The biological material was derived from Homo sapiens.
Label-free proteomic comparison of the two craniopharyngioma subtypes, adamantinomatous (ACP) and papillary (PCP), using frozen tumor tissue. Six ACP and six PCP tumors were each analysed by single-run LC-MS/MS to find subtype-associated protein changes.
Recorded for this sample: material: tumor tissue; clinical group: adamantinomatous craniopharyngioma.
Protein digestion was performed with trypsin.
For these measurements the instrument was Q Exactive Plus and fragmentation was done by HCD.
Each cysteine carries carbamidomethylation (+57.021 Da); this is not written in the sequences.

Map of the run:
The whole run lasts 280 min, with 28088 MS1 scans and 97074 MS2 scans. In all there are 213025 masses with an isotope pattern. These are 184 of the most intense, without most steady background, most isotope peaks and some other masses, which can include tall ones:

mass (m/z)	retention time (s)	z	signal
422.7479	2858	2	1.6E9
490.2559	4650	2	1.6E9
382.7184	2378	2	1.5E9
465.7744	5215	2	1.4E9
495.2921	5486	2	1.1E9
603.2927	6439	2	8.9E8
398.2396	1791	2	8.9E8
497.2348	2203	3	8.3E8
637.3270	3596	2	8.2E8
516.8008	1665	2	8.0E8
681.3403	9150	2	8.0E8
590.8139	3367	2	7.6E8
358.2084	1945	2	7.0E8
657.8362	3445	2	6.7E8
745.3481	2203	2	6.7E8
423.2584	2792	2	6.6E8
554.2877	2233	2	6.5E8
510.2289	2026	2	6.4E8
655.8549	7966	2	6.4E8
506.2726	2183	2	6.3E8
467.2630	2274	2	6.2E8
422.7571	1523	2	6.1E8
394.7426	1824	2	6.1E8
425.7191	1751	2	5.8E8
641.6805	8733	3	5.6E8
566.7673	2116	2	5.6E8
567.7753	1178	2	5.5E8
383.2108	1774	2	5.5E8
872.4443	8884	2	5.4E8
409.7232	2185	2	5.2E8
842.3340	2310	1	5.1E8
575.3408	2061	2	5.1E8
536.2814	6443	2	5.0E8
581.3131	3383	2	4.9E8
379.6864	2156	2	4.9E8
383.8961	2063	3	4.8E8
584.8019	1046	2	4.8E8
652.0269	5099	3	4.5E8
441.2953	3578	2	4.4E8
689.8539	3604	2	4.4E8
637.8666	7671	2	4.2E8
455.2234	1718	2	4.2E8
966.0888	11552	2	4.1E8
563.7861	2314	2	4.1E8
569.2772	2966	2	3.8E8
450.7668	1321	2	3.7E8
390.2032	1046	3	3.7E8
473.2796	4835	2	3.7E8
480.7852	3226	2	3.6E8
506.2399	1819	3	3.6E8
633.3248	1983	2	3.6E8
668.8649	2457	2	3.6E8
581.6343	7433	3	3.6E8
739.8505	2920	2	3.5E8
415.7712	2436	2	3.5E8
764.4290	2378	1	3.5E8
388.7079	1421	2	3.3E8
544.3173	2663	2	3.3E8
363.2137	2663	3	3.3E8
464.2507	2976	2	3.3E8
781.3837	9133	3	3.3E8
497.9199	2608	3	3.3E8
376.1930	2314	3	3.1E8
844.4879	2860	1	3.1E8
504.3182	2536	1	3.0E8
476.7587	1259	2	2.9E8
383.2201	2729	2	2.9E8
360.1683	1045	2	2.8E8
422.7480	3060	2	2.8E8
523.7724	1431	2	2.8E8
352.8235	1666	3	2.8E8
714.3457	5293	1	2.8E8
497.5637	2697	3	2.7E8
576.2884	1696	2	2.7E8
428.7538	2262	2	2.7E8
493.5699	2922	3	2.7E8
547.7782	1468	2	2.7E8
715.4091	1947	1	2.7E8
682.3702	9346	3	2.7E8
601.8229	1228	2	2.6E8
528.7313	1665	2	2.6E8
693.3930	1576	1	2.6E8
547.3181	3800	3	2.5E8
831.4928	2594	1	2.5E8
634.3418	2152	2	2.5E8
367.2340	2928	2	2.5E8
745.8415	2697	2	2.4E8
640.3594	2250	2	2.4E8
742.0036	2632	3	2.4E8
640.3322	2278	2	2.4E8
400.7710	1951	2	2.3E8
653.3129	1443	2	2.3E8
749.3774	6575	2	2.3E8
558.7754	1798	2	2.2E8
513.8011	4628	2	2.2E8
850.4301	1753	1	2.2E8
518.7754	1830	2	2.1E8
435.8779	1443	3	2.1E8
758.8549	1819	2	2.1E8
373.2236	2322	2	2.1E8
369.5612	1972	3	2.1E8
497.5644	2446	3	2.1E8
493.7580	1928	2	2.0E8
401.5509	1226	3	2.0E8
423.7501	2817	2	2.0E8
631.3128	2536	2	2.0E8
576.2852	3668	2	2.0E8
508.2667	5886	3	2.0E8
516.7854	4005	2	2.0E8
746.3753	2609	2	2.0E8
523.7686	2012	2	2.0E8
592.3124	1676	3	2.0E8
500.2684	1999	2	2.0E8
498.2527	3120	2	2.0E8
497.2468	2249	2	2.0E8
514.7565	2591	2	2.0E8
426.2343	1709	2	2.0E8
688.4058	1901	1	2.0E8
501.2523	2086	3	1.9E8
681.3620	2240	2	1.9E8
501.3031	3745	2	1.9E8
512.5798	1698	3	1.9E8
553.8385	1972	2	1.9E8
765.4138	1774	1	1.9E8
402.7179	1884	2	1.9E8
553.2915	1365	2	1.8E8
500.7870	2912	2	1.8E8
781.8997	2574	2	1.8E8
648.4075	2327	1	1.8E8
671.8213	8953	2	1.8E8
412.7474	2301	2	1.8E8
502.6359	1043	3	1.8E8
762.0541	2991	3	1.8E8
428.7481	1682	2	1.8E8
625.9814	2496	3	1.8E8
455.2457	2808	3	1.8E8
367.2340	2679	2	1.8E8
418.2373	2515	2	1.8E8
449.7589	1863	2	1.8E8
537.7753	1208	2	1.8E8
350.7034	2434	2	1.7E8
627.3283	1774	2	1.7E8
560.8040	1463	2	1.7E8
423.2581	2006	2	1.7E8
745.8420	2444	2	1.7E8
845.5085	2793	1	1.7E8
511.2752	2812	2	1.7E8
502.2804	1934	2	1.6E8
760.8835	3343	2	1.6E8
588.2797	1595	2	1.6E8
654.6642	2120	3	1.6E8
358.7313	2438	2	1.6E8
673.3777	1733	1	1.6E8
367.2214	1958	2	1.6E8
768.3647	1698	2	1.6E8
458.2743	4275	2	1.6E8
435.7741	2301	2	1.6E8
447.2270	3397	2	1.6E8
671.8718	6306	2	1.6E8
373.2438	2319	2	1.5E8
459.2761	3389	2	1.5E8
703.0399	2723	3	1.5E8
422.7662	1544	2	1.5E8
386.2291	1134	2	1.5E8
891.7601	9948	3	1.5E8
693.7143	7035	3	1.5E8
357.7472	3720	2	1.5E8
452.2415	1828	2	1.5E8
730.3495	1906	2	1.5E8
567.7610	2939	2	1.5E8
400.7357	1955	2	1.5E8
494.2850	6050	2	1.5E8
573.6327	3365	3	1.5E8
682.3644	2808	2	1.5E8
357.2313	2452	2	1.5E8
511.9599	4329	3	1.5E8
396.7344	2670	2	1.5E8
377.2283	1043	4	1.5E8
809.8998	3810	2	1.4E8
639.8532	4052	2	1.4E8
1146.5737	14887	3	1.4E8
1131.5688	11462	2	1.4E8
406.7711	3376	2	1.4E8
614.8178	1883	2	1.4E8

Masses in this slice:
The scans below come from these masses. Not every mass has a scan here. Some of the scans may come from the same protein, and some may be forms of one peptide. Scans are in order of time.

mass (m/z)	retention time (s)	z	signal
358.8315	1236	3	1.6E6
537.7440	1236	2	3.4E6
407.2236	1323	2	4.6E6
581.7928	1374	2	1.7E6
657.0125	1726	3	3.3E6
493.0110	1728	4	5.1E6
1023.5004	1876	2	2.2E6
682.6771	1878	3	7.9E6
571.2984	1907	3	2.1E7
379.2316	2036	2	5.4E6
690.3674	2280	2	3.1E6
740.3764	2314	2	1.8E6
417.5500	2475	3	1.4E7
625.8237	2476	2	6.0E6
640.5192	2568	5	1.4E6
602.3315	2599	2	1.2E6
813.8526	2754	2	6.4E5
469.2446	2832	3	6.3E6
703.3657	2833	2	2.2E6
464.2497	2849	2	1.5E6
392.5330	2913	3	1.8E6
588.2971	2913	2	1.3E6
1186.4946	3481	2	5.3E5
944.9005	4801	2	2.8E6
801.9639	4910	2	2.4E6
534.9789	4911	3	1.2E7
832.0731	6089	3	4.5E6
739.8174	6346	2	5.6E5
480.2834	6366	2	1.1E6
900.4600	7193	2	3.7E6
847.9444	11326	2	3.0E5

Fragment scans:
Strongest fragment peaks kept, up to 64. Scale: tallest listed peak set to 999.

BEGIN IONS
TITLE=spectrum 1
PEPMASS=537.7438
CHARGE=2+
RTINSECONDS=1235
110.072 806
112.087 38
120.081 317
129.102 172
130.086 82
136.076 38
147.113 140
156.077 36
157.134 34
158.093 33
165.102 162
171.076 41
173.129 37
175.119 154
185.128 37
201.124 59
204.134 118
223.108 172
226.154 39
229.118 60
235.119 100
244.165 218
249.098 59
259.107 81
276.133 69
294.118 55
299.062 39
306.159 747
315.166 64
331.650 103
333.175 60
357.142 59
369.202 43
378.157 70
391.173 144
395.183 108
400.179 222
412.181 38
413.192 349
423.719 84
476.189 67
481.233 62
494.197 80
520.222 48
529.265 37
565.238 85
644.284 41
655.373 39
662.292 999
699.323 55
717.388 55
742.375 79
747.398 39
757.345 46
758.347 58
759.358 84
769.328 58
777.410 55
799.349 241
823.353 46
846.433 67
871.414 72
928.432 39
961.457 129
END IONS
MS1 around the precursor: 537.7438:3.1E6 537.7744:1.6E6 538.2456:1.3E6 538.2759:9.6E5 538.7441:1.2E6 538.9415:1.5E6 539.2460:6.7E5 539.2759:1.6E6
Ion assignments: 110.072 immonium H | 112.087 immonium R-NH3 | 120.081 immonium F | 158.093 y1-NH3 | 175.119 y1 | 235.119 HP internal | 259.107 b2-NH3 | 276.133 b2 | 306.159 y2 | 331.650 y6^2 | 357.142 PGSD internal | 391.173 y7-H2O^2 | 395.183 b3-H2O | 400.179 y7^2 | 413.192 b3 | 565.238 y5 | 644.284 y6-H2O | 662.292 y6 | 769.328 b7 | 799.349 y7
Assignment: FQHPGSDMR, near certain
From: Caveolae-associated protein 2 (CAVIN2, O95810)

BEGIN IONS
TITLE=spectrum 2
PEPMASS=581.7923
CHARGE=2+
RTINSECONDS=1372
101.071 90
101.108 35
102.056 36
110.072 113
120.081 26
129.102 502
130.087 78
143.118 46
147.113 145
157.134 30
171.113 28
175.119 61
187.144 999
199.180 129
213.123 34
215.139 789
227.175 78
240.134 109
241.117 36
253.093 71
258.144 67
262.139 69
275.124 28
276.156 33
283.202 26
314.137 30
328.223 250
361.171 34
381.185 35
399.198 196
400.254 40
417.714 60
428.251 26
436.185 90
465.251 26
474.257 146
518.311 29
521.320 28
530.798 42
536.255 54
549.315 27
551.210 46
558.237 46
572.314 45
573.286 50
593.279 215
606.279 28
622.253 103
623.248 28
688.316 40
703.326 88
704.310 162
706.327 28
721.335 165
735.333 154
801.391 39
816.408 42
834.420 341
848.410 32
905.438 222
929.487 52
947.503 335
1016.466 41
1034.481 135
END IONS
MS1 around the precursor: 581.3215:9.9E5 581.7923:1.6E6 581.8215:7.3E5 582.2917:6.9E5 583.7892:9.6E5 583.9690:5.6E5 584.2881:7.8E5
Ion assignments: 101.108 a1 | 102.056 immonium E | 129.102 y1-H2O | 130.087 y1-NH3 | 147.113 y1 | 240.134 b2-H2O | 241.117 b2-NH3 | 258.144 b2 | 276.156 y2 | 400.254 a4 | 428.251 b4 | 436.185 y3 | 551.210 y4 | 573.286 p-NH3^2 | 622.253 y5 | 735.333 y6 | 848.410 y7 | 905.438 y8 | 1016.466 b9 | 1034.481 y9
Assignment: KEGILADCEK, near certain
From: Solute carrier family 7 member 14 (SLC7A14, Q8TBB6)
Looks chimeric with: TLLLQGHHDK, charge 2, m/z 581.32; its peaks: 215.139 b2 | 262.139 y2 | 328.223 b3 | 399.198 y3 | 536.255 y4 | 593.279 y5 | 721.335 y6 | 834.420 y7 | 947.503 y8

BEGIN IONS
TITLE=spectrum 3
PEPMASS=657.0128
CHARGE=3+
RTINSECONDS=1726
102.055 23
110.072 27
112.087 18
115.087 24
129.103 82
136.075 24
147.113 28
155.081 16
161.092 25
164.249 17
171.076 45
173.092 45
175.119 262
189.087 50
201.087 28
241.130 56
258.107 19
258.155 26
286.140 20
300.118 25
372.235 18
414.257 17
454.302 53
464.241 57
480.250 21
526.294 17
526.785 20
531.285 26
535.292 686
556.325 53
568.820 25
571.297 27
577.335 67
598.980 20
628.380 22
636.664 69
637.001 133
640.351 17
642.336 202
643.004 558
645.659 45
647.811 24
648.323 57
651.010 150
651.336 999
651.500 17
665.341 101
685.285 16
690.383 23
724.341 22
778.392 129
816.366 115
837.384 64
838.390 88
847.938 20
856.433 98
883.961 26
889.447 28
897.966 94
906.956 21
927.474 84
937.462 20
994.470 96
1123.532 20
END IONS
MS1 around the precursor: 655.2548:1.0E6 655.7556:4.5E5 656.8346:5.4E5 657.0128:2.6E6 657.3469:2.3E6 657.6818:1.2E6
Ion assignments: 102.055 immonium E | 112.087 immonium R-NH3 | 175.119 y1 | 241.130 b2-NH3 | 258.155 b2 | 414.257 b3 | 568.820 b9-NH3^2 | 571.297 y14^3 | 577.335 b9^2 | 640.351 b5 | 651.010 p-H2O^3 | 651.336 p-NH3^3 | 665.341 y11^2 | 690.383 b11^2 | 778.392 y13^2 | 816.366 y7 | 856.433 y14^2 | 889.447 b15-NH3^2 | 897.966 b15^2
Assignment: TRRPEMLLRPESCPAR, very likely
From: Agrin (AGRN, O00468)

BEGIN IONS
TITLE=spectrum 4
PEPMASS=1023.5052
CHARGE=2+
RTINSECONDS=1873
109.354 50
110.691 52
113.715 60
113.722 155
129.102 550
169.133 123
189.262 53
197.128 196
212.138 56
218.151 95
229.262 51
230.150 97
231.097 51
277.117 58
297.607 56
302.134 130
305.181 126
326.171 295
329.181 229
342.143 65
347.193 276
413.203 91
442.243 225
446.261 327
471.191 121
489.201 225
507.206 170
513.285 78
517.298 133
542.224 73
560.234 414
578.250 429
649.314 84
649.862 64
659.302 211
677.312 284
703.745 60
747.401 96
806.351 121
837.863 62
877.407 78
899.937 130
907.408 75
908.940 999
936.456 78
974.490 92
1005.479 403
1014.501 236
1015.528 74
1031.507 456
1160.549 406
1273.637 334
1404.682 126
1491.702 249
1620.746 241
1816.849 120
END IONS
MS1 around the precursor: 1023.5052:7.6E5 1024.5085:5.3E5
Ion assignments: 129.102 y1-H2O | 212.138 b2-H2O | 230.150 b2 | 305.181 y3 | 326.171 PVE internal | 413.203 PVES internal | 442.243 y4 | 513.285 y5 | 899.937 b18^2 | 908.940 y18^2 | 974.490 y10 | 1014.501 p-H2O^2 | 1015.528 b9 | 1031.507 y11 | 1160.549 y12 | 1273.637 y13 | 1404.682 y14 | 1491.702 y15 | 1620.746 y16 | 1816.849 y18
Assignment: TKPVESMLEGTGTTTAHGTK, very likely
From: Solute carrier family 7 member 14 (SLC7A14, Q8TBB6)

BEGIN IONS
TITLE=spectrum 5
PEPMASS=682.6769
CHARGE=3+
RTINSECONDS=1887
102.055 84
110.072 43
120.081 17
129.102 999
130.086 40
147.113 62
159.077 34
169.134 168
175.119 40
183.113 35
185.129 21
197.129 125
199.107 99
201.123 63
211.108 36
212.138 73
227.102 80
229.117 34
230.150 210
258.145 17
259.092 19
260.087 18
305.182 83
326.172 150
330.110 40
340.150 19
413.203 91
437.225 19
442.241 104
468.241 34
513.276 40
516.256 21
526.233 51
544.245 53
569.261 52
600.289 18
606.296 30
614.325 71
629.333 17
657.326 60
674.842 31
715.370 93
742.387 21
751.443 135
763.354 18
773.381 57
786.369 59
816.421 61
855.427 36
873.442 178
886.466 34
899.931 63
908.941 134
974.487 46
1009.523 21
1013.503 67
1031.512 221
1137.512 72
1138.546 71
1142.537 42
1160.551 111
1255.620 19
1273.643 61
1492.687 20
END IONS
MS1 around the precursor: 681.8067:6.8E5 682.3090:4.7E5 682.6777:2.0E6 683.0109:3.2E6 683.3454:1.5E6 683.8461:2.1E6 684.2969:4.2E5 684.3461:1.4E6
Same neutral mass as scan 4, in a different charge state and at about the same time. Shared peaks include scan 4's y3, y4, y5, y10, y11, y12, y13 and y18^2.
Ion assignments: 102.055 immonium E | 110.072 immonium H | 129.102 y1-H2O | 130.086 y1-NH3 | 147.113 y1 | 159.077 GT internal | 169.134 PV-CO internal | 197.129 PV internal | 201.123 VE-CO internal | 211.108 VE-H2O internal | 212.138 b2-H2O | 229.117 VE internal | 230.150 b2 | 305.182 y3 | 326.172 PVE internal | 413.203 PVES internal | 437.225 y9^2 | 442.241 y4 | 513.276 y5 | 516.256 y11^2 | 544.245 PVESM internal | 606.296 y18^3 | 614.325 y6 | 657.326 b13-H2O^2 | 715.370 y7 | 773.381 b7 | 816.421 y8 | 855.427 y9-H2O | 873.442 y9 | 886.466 b8 | 899.931 b18^2 | 908.941 y18^2 | 974.487 y10 | 1013.503 y11-H2O | 1031.512 y11 | 1142.537 y12-H2O | 1160.551 y12 | 1255.620 y13-H2O | 1273.643 y13
Assignment: TKPVESMLEGTGTTTAHGTK, near certain
From: Solute carrier family 7 member 14 (SLC7A14, Q8TBB6)

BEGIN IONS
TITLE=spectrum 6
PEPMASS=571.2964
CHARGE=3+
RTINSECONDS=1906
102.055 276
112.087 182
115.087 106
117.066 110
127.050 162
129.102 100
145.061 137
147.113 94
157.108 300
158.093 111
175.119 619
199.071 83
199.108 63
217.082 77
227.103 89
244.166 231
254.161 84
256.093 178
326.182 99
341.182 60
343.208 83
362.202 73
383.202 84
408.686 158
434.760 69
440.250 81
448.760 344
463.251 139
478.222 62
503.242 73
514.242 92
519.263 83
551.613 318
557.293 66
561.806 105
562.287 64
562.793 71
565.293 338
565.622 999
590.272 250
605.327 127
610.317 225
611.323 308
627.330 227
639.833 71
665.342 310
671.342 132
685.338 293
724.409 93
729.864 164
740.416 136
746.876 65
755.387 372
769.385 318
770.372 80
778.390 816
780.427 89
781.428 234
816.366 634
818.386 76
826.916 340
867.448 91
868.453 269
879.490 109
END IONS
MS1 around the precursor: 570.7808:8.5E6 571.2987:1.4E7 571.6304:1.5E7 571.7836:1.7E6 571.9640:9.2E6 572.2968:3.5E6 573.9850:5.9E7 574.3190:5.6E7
Against scan 3, this peptide measures about 257.15 Da lighter. The peaks in common include that scan's y1, y7, y11^2 and y13^2. Shifted by that mass, divided by the ion's charge: that scan's b5 to 383.202 (b3 here), b9^2 to 448.760 (b7^2 here), b11^2 to 561.806 (b9^2 here), b15^2 to 769.385 (b13^2 here).
Ion assignments: 102.055 immonium E | 112.087 immonium R-NH3 | 157.108 y1-H2O | 158.093 y1-NH3 | 175.119 y1 | 199.071 ES-H2O internal | 199.108 PE-CO internal | 217.082 ES internal | 227.103 PE internal | 254.161 b2 | 326.182 y3-NH3 | 343.208 y3 | 383.202 b3 | 408.686 y7^2 | 440.250 b7-NH3^2 | 448.760 b7^2 | 478.222 y8-NH3^2 | 503.242 y4 | 514.242 b4 | 519.263 y13^3 | 561.806 b9^2 | 565.293 p-H2O^3 | 565.622 p-NH3^3 | 590.272 y5 | 605.327 b10^2 | 627.330 b5 | 665.342 y11^2 | 685.338 b11^2 | 729.864 y12^2 | 740.416 b6 | 769.385 b13^2 | 778.390 y13^2 | 816.366 y7 | 879.490 b7-NH3
Assignment: RPEMLLRPESCPAR, near certain
From: Agrin (AGRN, O00468)
Looks chimeric with: GSESGIFTNTK, charge 2, m/z 570.78; its peaks: 145.061 b2 | 147.113 y1 | 362.202 y3 | 463.251 y4 | 610.317 y5 | 780.427 y7

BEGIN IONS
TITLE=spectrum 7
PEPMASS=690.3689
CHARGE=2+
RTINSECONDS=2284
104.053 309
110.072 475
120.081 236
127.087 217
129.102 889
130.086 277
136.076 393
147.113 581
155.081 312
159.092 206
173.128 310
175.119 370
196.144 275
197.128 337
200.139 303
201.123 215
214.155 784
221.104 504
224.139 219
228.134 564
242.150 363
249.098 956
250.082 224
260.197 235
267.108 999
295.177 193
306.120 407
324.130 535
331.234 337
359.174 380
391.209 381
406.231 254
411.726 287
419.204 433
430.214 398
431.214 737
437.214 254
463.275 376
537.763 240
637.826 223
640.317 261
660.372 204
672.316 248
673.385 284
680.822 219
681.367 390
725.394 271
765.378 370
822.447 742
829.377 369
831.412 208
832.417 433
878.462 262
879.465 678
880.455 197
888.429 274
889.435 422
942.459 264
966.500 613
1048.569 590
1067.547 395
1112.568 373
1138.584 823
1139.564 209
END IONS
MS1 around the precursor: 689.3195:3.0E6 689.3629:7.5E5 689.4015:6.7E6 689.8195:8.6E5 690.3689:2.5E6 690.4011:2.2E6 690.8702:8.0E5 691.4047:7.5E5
Ion assignments: 175.119 y1 | 214.155 a2 | 224.139 b2-H2O | 228.134 GGL internal | 242.150 b2 | 295.177 b3-H2O | 411.726 y8^2 | 681.367 p-H2O^2 | 725.394 y7 | 822.447 y8 | 832.417 b9-NH3 | 879.465 y9 | 966.500 y10 | 1067.547 y11 | 1138.584 y12
Assignment: QIATSGPPPEGGLR, near certain
From: Small VCP/p97-interacting protein (SVIP, Q8NHG7)

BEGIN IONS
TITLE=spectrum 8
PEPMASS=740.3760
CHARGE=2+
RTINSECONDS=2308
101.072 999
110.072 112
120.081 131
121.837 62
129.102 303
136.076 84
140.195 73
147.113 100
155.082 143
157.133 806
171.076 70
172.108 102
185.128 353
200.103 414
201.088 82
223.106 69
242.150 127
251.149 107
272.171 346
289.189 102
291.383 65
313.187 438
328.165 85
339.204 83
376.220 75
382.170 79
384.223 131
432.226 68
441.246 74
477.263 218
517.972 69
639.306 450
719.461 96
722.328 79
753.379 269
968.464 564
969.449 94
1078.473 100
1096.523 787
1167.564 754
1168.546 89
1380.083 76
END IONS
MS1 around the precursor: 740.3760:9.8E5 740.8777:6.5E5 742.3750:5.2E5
Ion assignments: 101.072 immonium Q | 120.081 immonium F | 129.102 y1-H2O | 147.113 y1 | 157.133 a2 | 172.108 QA-CO internal | 185.128 b2 | 200.103 QA internal | 242.150 LQ internal | 289.189 y3 | 313.187 b3 | 376.220 y4 | 384.223 b4 | 441.246 b5 | 477.263 y5 | 639.306 y13-H2O^2 | 753.379 y7 | 968.464 y9 | 1096.523 y11 | 1167.564 y12
Assignment: ALQAGASQFETSAAK, near certain
From: Vesicle-associated membrane protein 2 (VAMP2, P63027) (or a close relative)

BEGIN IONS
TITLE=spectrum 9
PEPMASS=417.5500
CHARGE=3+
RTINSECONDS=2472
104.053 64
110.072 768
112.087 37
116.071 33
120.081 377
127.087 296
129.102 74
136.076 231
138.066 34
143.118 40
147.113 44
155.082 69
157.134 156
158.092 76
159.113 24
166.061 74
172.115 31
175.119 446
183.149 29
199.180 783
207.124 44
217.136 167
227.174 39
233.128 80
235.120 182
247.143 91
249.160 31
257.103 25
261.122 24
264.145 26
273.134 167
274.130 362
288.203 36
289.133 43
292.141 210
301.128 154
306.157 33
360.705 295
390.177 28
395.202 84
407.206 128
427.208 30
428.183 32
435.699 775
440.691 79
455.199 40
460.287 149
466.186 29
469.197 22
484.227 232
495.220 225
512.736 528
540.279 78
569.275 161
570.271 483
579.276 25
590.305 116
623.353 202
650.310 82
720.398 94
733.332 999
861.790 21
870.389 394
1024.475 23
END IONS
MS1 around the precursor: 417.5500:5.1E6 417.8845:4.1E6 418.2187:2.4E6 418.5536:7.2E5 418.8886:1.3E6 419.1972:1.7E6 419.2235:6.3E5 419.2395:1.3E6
Ion assignments: 104.053 immonium M | 110.072 immonium H | 112.087 immonium R-NH3 | 127.087 GP-CO internal | 136.076 immonium Y | 155.082 GP internal | 158.092 y1-NH3 | 175.119 y1 | 199.180 a2 | 207.124 PH-CO internal | 227.174 b2 | 235.120 PH internal | 273.134 HY-CO internal | 289.133 y2-NH3 | 292.141 GPH internal | 301.128 HY internal | 306.157 y2 | 390.177 y3-NH3 | 407.206 y3 | 428.183 YYT internal | 435.699 y6^2 | 484.227 y7^2 | 512.736 y8^2 | 569.275 y9^2 | 570.271 y4 | 733.332 y5 | 870.389 y6 | 1024.475 y8
Assignment: LIGPHYYTMR, near certain
From: Solute carrier family 7 member 14 (SLC7A14, Q8TBB6)

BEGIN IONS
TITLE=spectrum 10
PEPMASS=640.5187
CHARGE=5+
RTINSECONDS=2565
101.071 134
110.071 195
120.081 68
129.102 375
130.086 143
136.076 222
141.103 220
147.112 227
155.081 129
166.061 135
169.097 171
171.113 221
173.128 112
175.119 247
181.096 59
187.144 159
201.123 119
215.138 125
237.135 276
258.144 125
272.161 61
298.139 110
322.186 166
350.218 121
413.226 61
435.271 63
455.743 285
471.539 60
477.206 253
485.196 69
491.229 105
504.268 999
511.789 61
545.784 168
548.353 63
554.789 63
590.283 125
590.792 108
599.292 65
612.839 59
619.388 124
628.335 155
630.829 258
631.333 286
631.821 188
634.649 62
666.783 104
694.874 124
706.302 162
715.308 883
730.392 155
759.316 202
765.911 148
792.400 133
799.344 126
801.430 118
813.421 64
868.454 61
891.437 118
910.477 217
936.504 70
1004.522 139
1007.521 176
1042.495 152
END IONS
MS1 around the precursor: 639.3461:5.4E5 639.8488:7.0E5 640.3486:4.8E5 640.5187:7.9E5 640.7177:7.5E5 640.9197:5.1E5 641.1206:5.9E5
Ion assignments: 101.071 immonium Q | 110.071 immonium H | 175.119 y1 | 272.161 LAS internal | 298.139 PEA internal | 322.186 b3 | 413.226 y3 | 435.271 b4 | 477.206 y14^3 | 485.196 PGTGGD internal | 548.353 b5 | 599.292 y5 | 619.388 b6 | 666.783 y13^2 | 694.874 b13^2 | 706.302 y14-H2O^2 | 715.308 y14^2 | 730.392 b14^2 | 759.316 y6 | 765.911 b15^2 | 799.344 y16^2 | 801.430 b16^2 | 1004.522 b21-NH3^2
Assignment: LAHLLASAQKEPEAAAPAPGTGGDSVCGETHR, very likely
From: Golgin subfamily A member 2 (GOLGA2, Q08379)

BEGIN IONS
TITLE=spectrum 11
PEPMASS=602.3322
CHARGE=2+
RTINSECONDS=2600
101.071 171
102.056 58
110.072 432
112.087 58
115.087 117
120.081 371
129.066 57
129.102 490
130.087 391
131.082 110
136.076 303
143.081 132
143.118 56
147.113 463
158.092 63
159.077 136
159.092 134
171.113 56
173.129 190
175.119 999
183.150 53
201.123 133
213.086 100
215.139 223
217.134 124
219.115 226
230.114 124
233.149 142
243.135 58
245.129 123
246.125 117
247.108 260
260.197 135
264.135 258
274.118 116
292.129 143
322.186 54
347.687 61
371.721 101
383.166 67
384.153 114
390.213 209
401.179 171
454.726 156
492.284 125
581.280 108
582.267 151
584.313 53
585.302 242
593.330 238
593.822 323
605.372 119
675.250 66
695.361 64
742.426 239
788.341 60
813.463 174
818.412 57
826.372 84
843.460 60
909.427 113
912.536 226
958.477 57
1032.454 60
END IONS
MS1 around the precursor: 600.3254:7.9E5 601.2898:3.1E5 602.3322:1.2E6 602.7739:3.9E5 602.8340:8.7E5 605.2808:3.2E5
Ion assignments: 101.071 a1 | 110.072 immonium H | 129.102 y1-H2O | 130.087 y1-NH3 | 136.076 immonium Y | 143.118 VA-CO internal | 147.113 y1 | 171.113 VA internal | 215.139 TL internal | 260.197 y2 | 264.135 a2 | 274.118 b2-H2O | 292.129 b2 | 322.186 AHI internal | 347.687 b6-H2O^2 | 371.721 y6^2 | 492.284 y4 | 581.280 b5-H2O | 582.267 b5-NH3 | 593.330 p-H2O^2 | 593.822 p-NH3^2 | 605.372 y5 | 695.361 b6-NH3 | 742.426 y6 | 813.463 y7 | 912.536 y8
Assignment: QYVAHIMTLK, near certain
From: Intermembrane lipid transfer protein VPS13C (VPS13C, Q709C8)

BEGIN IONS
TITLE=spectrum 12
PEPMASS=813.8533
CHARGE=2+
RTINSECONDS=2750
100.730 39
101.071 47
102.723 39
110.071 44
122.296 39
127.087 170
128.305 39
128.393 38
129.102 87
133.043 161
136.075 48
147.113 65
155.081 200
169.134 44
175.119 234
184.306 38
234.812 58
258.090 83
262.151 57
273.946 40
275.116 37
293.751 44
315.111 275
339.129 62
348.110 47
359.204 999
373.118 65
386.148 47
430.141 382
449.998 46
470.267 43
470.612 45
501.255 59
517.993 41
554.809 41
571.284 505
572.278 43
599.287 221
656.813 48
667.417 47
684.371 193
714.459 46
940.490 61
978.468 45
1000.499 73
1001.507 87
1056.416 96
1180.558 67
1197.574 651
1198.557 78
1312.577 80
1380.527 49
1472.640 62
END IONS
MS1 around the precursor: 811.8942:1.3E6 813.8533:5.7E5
Ion assignments: 101.071 immonium Q | 127.087 a2 | 133.043 immonium C(cam) | 155.081 b2 | 175.119 y1 | 258.090 PC internal | 262.151 y2 | 315.111 b3 | 359.204 y3 | 373.118 PCD internal | 386.148 PCQ internal | 430.141 b4 | 571.284 y5 | 599.287 y11^2 | 656.813 y12^2 | 684.371 y6 | 940.490 y9 | 1056.416 b10 | 1180.558 y11-NH3 | 1197.574 y11 | 1312.577 y12 | 1472.640 y13
Assignment: GPCDPCQGALPDPSR, near certain
From: Agrin (AGRN, O00468)

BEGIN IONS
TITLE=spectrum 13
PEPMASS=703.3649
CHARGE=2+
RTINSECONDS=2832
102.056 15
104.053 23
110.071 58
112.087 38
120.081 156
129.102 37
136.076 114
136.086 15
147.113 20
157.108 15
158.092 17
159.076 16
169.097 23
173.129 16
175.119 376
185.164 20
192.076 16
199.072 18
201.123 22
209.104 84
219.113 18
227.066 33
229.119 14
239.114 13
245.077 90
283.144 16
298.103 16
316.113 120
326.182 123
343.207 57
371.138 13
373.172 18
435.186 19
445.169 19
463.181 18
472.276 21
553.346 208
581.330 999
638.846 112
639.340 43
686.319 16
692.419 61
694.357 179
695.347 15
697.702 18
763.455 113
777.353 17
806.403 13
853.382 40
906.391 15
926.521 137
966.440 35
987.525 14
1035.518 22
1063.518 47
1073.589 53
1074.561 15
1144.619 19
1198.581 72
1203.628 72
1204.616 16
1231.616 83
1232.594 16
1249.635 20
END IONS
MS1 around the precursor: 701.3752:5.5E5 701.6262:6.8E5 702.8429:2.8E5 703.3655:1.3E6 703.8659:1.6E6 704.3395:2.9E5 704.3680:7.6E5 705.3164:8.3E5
Ion assignments: 102.056 a1 | 112.087 immonium R-NH3 | 120.081 immonium F | 136.076 immonium Y | 157.108 y1-H2O | 158.092 y1-NH3 | 169.097 PA internal | 175.119 y1 | 219.113 AF internal | 227.066 b2-H2O | 245.077 b2 | 298.103 b3-H2O | 316.113 b3 | 326.182 y3-NH3 | 343.207 y3 | 435.186 a4 | 445.169 b4-H2O | 463.181 b4 | 472.276 y8^2 | 553.346 y5 | 581.330 y10^2 | 638.846 y11^2 | 692.419 y6-NH3 | 694.357 p-H2O^2 | 763.455 y7-NH3 | 853.382 b7 | 926.521 y8-NH3 | 1035.518 a9 | 1063.518 b9 | 1073.589 y9-NH3 | 1144.619 y10-NH3 | 1231.616 b11
Assignment: EDAFYARPLPAR, near certain
From: Membrane-bound acylglycerophosphatidylinositol O-acyltransferase MBOAT7 (MBOAT7, Q96N66)

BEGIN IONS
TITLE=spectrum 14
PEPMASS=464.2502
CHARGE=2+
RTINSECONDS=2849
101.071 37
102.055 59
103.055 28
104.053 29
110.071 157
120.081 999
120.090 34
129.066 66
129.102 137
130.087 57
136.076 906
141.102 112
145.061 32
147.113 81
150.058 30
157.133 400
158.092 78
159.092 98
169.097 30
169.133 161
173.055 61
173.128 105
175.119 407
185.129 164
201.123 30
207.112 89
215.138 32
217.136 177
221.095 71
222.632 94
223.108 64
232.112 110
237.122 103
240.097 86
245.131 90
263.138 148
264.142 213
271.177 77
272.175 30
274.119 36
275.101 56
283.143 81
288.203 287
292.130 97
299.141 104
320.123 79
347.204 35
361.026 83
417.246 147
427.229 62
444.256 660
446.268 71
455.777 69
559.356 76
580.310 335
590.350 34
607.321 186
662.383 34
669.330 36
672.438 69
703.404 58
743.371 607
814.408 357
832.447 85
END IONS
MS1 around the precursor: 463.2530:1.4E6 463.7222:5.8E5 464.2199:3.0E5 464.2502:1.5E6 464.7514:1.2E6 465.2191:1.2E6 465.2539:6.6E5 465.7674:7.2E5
Ion assignments: 102.055 immonium E | 136.076 immonium Y | 157.133 a2 | 158.092 y1-NH3 | 175.119 y1 | 185.129 b2 | 271.177 y2-NH3 | 288.203 y2 | 417.246 y3 | 580.310 y4 | 743.371 y5 | 814.408 y6
Assignment: LAYYEIR, near certain
From: Intermembrane lipid transfer protein VPS13C (VPS13C, Q709C8)

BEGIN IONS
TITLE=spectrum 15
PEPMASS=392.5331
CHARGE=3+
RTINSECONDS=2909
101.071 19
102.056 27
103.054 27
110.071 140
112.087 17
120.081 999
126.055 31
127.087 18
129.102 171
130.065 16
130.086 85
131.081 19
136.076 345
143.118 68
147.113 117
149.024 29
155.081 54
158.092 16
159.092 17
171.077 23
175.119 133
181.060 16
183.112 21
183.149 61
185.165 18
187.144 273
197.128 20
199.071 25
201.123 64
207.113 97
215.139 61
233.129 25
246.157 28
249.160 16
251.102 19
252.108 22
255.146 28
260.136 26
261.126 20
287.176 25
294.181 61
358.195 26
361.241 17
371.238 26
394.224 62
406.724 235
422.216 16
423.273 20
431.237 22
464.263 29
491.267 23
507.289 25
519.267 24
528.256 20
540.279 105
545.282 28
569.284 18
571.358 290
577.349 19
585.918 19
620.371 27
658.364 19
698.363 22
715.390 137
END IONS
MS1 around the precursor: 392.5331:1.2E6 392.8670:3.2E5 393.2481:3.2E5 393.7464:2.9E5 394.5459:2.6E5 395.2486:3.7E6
Ion assignments: 102.056 a1 | 110.071 immonium H | 120.081 immonium F | 127.087 PG-CO internal | 129.102 y1-H2O | 130.086 y1-NH3 | 147.113 y1 | 155.081 PG internal | 199.071 b2-H2O | 252.108 NH internal | 294.181 y2 | 358.195 y6^2 | 406.724 y7^2 | 422.216 GLNH internal | 431.237 y3 | 519.267 PGLNH internal | 528.256 y4-NH3 | 545.282 y4 | 658.364 y5 | 698.363 y6-NH3 | 715.390 y6
Assignment: ESFPGLNHFK, near certain
From: Flavin-containing monooxygenase 3 (FMO3, P31513)

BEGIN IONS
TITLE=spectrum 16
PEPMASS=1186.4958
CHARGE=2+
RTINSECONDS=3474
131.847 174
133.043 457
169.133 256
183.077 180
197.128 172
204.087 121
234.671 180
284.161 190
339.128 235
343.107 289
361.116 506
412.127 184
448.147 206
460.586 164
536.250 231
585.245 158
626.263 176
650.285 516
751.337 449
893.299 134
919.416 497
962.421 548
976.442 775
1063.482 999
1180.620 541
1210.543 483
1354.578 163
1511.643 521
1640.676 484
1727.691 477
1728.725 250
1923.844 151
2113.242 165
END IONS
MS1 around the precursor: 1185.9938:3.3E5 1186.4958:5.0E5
Ion assignments: 133.043 immonium C(cam) | 169.133 PV-CO internal | 183.077 b2-H2O | 197.128 PV internal | 284.161 SPV internal | 343.107 b3-H2O | 361.116 b3 | 448.147 b4 | 536.250 y5 | 585.245 PVSEGD internal | 626.263 b6-H2O | 650.285 y6 | 751.337 y7 | 919.416 y9 | 962.421 y19^2 | 976.442 y10 | 1063.482 y11 | 1210.543 y12 | 1511.643 y15 | 1640.676 y16 | 1727.691 y17 | 1923.844 y19
Assignment: EACSPVSEGDEFSGPATNTCGAK picked at isotope +1, near certain
From: Solute carrier family 7 member 14 (SLC7A14, Q8TBB6)

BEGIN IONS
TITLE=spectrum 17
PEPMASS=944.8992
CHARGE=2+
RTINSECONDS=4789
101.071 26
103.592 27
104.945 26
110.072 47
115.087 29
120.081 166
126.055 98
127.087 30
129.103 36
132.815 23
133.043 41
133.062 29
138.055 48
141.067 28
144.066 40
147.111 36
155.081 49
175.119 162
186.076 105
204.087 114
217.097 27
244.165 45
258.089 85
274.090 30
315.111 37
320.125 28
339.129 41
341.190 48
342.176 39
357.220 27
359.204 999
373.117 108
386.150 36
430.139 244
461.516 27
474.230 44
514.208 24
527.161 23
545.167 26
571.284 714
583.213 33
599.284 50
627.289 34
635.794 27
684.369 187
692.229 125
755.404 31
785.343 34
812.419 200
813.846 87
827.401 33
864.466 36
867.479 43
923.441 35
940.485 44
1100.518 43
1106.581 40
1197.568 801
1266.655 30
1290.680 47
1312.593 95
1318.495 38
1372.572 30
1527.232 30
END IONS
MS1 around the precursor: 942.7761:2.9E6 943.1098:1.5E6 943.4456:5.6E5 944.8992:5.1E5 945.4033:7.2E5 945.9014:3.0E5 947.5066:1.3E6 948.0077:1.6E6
Compared with scan 12, this peptide measures about 262.09 Da heavier. Recurring here: scan 12's y1, y3, y5, y6, y9, y11, y11^2 and y12. Moved by the same mass: scan 12's b4 to 692.229 (b6 here).
Ion assignments: 101.071 immonium Q | 120.081 immonium F | 127.087 GP-CO internal | 133.043 immonium C(cam) | 155.081 GP internal | 175.119 y1 | 258.089 PC internal | 315.111 GPC internal | 320.125 b3 | 341.190 y3-H2O | 342.176 y3-NH3 | 359.204 y3 | 373.117 PCD internal | 386.150 PCQ internal | 430.139 DGPC internal | 474.230 y4 | 514.208 PCQGA internal | 571.284 y5 | 599.284 y11^2 | 627.289 PCQGAL internal | 684.369 y6 | 692.229 b6 | 755.404 y7 | 785.343 y14^2 | 812.419 y8 | 813.846 y15^2 | 940.485 y9 | 1100.518 y10 | 1197.568 y11 | 1312.593 y12
Assignment: FDGPCDPCQGALPDPSR, near certain
From: Agrin (AGRN, O00468)

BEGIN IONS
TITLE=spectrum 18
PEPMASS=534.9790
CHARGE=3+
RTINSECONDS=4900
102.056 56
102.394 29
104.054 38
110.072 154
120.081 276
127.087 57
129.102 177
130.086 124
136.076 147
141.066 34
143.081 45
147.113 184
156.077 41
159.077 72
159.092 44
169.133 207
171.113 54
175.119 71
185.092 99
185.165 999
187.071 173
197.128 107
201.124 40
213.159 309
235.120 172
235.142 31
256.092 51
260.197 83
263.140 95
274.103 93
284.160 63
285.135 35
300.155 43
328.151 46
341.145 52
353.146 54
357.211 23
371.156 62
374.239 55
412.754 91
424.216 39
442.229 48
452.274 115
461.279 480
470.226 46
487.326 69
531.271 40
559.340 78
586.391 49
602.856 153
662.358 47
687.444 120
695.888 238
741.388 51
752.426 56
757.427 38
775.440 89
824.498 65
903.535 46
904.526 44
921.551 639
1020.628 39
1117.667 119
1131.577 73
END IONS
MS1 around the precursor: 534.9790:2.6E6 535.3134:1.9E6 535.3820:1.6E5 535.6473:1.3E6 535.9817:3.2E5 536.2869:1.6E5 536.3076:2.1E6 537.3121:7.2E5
Ion assignments: 102.056 immonium E | 110.072 immonium H | 129.102 y1-H2O | 130.086 y1-NH3 | 147.113 y1 | 159.077 GE-CO internal | 169.133 PV-CO internal | 171.113 LG internal | 185.092 SP internal | 185.165 a2 | 187.071 GE internal | 197.128 PV internal | 201.124 TV internal | 213.159 b2 | 235.120 PH internal | 256.092 GES-H2O internal | 260.197 y2 | 274.103 GES internal | 284.160 SPV internal | 300.155 LGE internal | 357.211 y3-NH3 | 371.156 GESP internal | 374.239 y3 | 412.754 y7^2 | 452.274 y8-H2O^2 | 461.279 y8^2 | 487.326 y4 | 559.340 y10^2 | 586.391 y5 | 602.856 y11^2 | 662.358 PHTVLN internal | 687.444 y6 | 695.888 y13^2 | 752.426 y14^2 | 824.498 y7 | 903.535 y8-H2O | 904.526 y8-NH3 | 921.551 y8 | 1020.628 y9 | 1117.667 y10
Assignment: VLGESPVPHTVLNLK, near certain
From: a variant or close relative of Agrin (AGRN, O00468)

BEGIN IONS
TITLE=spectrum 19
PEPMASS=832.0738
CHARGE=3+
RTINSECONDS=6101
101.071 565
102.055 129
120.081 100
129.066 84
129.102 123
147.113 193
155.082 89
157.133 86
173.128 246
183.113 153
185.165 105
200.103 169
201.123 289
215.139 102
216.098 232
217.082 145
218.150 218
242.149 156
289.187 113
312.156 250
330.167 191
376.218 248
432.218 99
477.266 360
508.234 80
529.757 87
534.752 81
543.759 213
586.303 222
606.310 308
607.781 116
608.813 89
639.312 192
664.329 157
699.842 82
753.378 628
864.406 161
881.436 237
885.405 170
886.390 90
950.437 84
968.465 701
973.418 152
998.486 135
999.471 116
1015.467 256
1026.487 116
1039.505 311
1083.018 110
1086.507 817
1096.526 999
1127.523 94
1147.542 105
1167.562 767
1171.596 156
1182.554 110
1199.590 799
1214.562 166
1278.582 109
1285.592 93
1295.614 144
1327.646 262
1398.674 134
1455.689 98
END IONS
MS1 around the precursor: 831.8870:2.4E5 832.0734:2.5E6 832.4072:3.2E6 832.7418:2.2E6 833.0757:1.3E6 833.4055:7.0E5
Against scan 8, the neutral mass is about 1014.46 Da heavier. Shared peaks include that scan's y1, y3, y4, y5, y7, y9, y11 and y12. Moved by the same mass: that scan's b2 to 1199.590 (b11 here), b3 to 1327.646 (b12 here), b4 to 1398.674 (b13 here), b5 to 1455.689 (b14 here).
Ion assignments: 101.071 immonium Q | 102.055 immonium E | 120.081 immonium F | 129.066 AG internal | 129.102 y1-H2O | 147.113 y1 | 173.128 a2 | 183.113 b2-H2O | 200.103 QA internal | 201.123 b2 | 216.098 SQ internal | 217.082 SE internal | 218.150 y2 | 242.149 LQ internal | 289.187 y3 | 312.156 b3-H2O | 330.167 b3 | 376.218 y4 | 432.218 y8-H2O^2 | 477.266 y5 | 508.234 b9^2 | 534.752 b10-H2O^2 | 543.759 b10^2 | 606.310 y6 | 639.312 y13-H2O^2 | 664.329 b12^2 | 699.842 b13^2 | 753.378 y7 | 864.406 y8-NH3 | 881.436 y8 | 968.465 y9 | 1015.467 b9 | 1026.487 y20^2 | 1039.505 y10 | 1083.018 y21^2 | 1086.507 b10 | 1096.526 y11 | 1147.542 y22^2 | 1167.562 y12 | 1171.596 a11 | 1182.554 b11-NH3 | 1199.590 b11 | 1278.582 y13-NH3 | 1295.614 y13 | 1327.646 b12 | 1398.674 b13 | 1455.689 b14
Assignment: LSELDDRADALQAGASQFETSAAK, near certain
From: Vesicle-associated membrane protein 2 (VAMP2, P63027) (or a close relative)

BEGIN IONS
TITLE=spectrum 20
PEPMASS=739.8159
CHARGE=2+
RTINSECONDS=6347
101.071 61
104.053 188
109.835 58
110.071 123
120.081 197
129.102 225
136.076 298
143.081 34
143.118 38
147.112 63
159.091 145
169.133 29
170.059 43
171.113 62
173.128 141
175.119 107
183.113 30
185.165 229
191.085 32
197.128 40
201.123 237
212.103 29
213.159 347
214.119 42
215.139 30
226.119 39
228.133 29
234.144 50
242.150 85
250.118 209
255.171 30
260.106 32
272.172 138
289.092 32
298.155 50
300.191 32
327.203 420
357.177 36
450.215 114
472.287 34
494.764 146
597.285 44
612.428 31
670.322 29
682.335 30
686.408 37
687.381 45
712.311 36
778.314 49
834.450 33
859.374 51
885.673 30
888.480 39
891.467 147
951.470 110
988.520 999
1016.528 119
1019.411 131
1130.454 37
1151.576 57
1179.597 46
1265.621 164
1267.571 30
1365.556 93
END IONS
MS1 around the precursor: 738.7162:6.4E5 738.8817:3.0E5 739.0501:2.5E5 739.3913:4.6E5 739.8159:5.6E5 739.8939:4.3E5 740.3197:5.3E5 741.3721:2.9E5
Ion assignments: 101.071 immonium Q | 104.053 immonium M | 120.081 immonium F | 129.102 y1-H2O | 147.112 y1 | 173.128 a2 | 183.113 b2-H2O | 201.123 b2 | 234.144 y2 | 450.215 y4 | 597.285 y5 | 712.311 y6 | 859.374 y7 | 1019.411 y8 | 1130.454 b9 | 1365.556 y11
Assignment: ISMQCFDFTDSK, near certain
From: Intermembrane lipid transfer protein VPS13C (VPS13C, Q709C8)

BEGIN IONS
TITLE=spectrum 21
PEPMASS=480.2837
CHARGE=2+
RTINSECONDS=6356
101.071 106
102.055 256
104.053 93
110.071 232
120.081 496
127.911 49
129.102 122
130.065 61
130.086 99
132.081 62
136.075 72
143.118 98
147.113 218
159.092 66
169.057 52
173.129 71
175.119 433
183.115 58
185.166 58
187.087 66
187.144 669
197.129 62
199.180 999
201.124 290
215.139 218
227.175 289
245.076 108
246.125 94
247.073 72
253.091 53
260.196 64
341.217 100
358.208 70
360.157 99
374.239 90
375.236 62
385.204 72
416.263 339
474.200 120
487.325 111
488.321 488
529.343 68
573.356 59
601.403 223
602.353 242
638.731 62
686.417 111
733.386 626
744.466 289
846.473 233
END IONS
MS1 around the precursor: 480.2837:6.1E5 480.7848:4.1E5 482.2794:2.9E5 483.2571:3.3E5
Ion assignments: 104.053 immonium M | 129.102 y1-H2O | 130.086 y1-NH3 | 147.113 y1 | 199.180 a2 | 227.175 b2 | 260.196 y2 | 341.217 INL internal | 360.157 LMD internal | 374.239 y3 | 474.200 MDIN internal | 487.325 y4 | 602.353 y5 | 733.386 y6 | 846.473 y7
Assignment: LLMDINLK, near certain
From: Intermembrane lipid transfer protein VPS13C (VPS13C, Q709C8)

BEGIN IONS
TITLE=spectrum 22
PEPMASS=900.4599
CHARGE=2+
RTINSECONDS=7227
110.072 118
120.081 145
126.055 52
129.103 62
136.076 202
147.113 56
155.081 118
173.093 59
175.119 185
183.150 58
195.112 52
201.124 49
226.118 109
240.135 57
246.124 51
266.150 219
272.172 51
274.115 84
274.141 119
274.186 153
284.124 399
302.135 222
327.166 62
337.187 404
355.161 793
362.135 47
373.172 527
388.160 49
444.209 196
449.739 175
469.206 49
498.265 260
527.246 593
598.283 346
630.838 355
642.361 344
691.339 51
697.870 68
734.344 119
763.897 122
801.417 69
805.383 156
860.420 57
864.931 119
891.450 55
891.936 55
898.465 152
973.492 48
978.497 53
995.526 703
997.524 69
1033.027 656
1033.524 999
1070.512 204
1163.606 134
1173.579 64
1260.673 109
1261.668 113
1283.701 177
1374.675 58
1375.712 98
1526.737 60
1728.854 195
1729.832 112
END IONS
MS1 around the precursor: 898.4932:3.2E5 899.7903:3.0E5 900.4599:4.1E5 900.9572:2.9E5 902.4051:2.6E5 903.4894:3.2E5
Ion assignments: 175.119 y1 | 226.118 PAG internal | 240.135 b3 | 266.150 PPA internal | 355.161 PAGE internal | 469.206 PAGEGG internal | 498.265 y9^2 | 630.838 y12^2 | 734.344 b9 | 801.417 y7 | 805.383 b10 | 864.931 y18^2 | 891.450 p-H2O^2 | 891.936 p-NH3^2 | 898.465 y8 | 978.497 y9-NH3 | 995.526 y9 | 1163.606 y11 | 1260.673 y12 | 1261.668 y12 13C | 1728.854 y18
Assignment: APAGEGGPPAPPPNLTSNR, near certain
From: Vesicle-associated membrane protein 2 (VAMP2, P63027)

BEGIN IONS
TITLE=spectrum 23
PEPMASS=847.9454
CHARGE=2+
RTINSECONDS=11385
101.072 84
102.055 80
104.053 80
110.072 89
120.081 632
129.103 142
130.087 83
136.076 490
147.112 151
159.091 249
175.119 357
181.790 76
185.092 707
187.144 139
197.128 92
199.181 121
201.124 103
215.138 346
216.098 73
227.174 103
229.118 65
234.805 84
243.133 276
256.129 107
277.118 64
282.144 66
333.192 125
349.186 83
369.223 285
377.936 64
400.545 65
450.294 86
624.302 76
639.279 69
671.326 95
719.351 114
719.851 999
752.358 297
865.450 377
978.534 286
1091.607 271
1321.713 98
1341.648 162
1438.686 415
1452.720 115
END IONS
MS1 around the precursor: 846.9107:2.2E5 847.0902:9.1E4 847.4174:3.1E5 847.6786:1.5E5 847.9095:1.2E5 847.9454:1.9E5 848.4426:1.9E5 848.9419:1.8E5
Ion assignments: 101.072 immonium Q | 102.055 immonium E | 104.053 immonium M | 120.081 immonium F | 175.119 y1 | 215.138 a2 | 243.133 b2 | 349.186 y3 | 624.302 y5 | 752.358 y6 | 865.450 y7 | 978.534 y8 | 1091.607 y9 | 1321.713 y11
Assignment: LEMTELLLQQFSSR, near certain
From: Golgin subfamily A member 2 (GOLGA2, Q08379)

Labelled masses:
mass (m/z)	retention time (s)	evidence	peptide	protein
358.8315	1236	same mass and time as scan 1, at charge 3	FQHPGSDMR	CAVIN2
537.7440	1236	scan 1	FQHPGSDMR	CAVIN2
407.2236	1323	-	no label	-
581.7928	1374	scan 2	KEGILADCEK	SLC7A14
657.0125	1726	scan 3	TRRPEMLLRPESCPAR	AGRN
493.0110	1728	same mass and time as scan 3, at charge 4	TRRPEMLLRPESCPAR	AGRN
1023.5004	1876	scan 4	TKPVESMLEGTGTTTAHGTK	SLC7A14
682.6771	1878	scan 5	TKPVESMLEGTGTTTAHGTK	SLC7A14
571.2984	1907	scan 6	RPEMLLRPESCPAR	AGRN
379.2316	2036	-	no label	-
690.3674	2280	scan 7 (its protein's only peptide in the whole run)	QIATSGPPPEGGLR	SVIP (rests on one peptide)
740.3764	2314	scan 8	ALQAGASQFETSAAK	VAMP2 (or a close relative)
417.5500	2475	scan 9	LIGPHYYTMR	SLC7A14
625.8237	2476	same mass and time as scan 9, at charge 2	LIGPHYYTMR	SLC7A14
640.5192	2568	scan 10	LAHLLASAQKEPEAAAPAPGTGGDSVCGETHR	GOLGA2
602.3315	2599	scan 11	QYVAHIMTLK	VPS13C
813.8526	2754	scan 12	GPCDPCQGALPDPSR	AGRN
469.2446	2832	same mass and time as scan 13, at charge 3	EDAFYARPLPAR	MBOAT7
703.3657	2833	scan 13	EDAFYARPLPAR	MBOAT7
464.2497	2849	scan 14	LAYYEIR	VPS13C
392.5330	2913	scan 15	ESFPGLNHFK	FMO3
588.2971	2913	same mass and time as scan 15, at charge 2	ESFPGLNHFK	FMO3
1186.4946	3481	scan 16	EACSPVSEGDEFSGPATNTCGAK picked at isotope +1	SLC7A14
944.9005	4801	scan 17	FDGPCDPCQGALPDPSR	AGRN
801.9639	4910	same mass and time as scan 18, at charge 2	VLGESPVPHTVLNLK	a variant or close relative of AGRN
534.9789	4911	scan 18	VLGESPVPHTVLNLK	a variant or close relative of AGRN
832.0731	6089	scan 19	LSELDDRADALQAGASQFETSAAK	VAMP2 (or a close relative)
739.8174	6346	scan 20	ISMQCFDFTDSK	VPS13C
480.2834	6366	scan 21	LLMDINLK	VPS13C
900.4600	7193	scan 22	APAGEGGPPAPPPNLTSNR	VAMP2
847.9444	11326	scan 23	LEMTELLLQQFSSR	GOLGA2

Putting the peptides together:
- Scans 2, 4, 5, 9 and 16: 4 peptides of Solute carrier family 7 member 14 (SLC7A14, Q8TBB6). These scans cover residues 29-48, 452-484 and 536-545 of its 771 residues.
- Scans 3, 6, 12, 17 and 18: 5 peptides of Agrin (AGRN, O00468) or of its close relatives.
- Scans 8, 19 and 22: 3 peptides of Vesicle-associated membrane protein 2 (VAMP2, P63027). These scans cover residues 12-30 and 60-83 of its 116 residues. 2 of the peptides could also come from a close relative.
- Scans 10 and 23: 2 peptides of Golgin subfamily A member 2 (GOLGA2, Q08379). These scans cover residues 342-355 and 768-799 of its 1002 residues.
- Scans 11, 14, 20 and 21: 4 peptides of Intermembrane lipid transfer protein VPS13C (VPS13C, Q709C8). These scans cover residues 526-535, 1477-1488, 1754-1761 and 3382-3388 of its 3753 residues.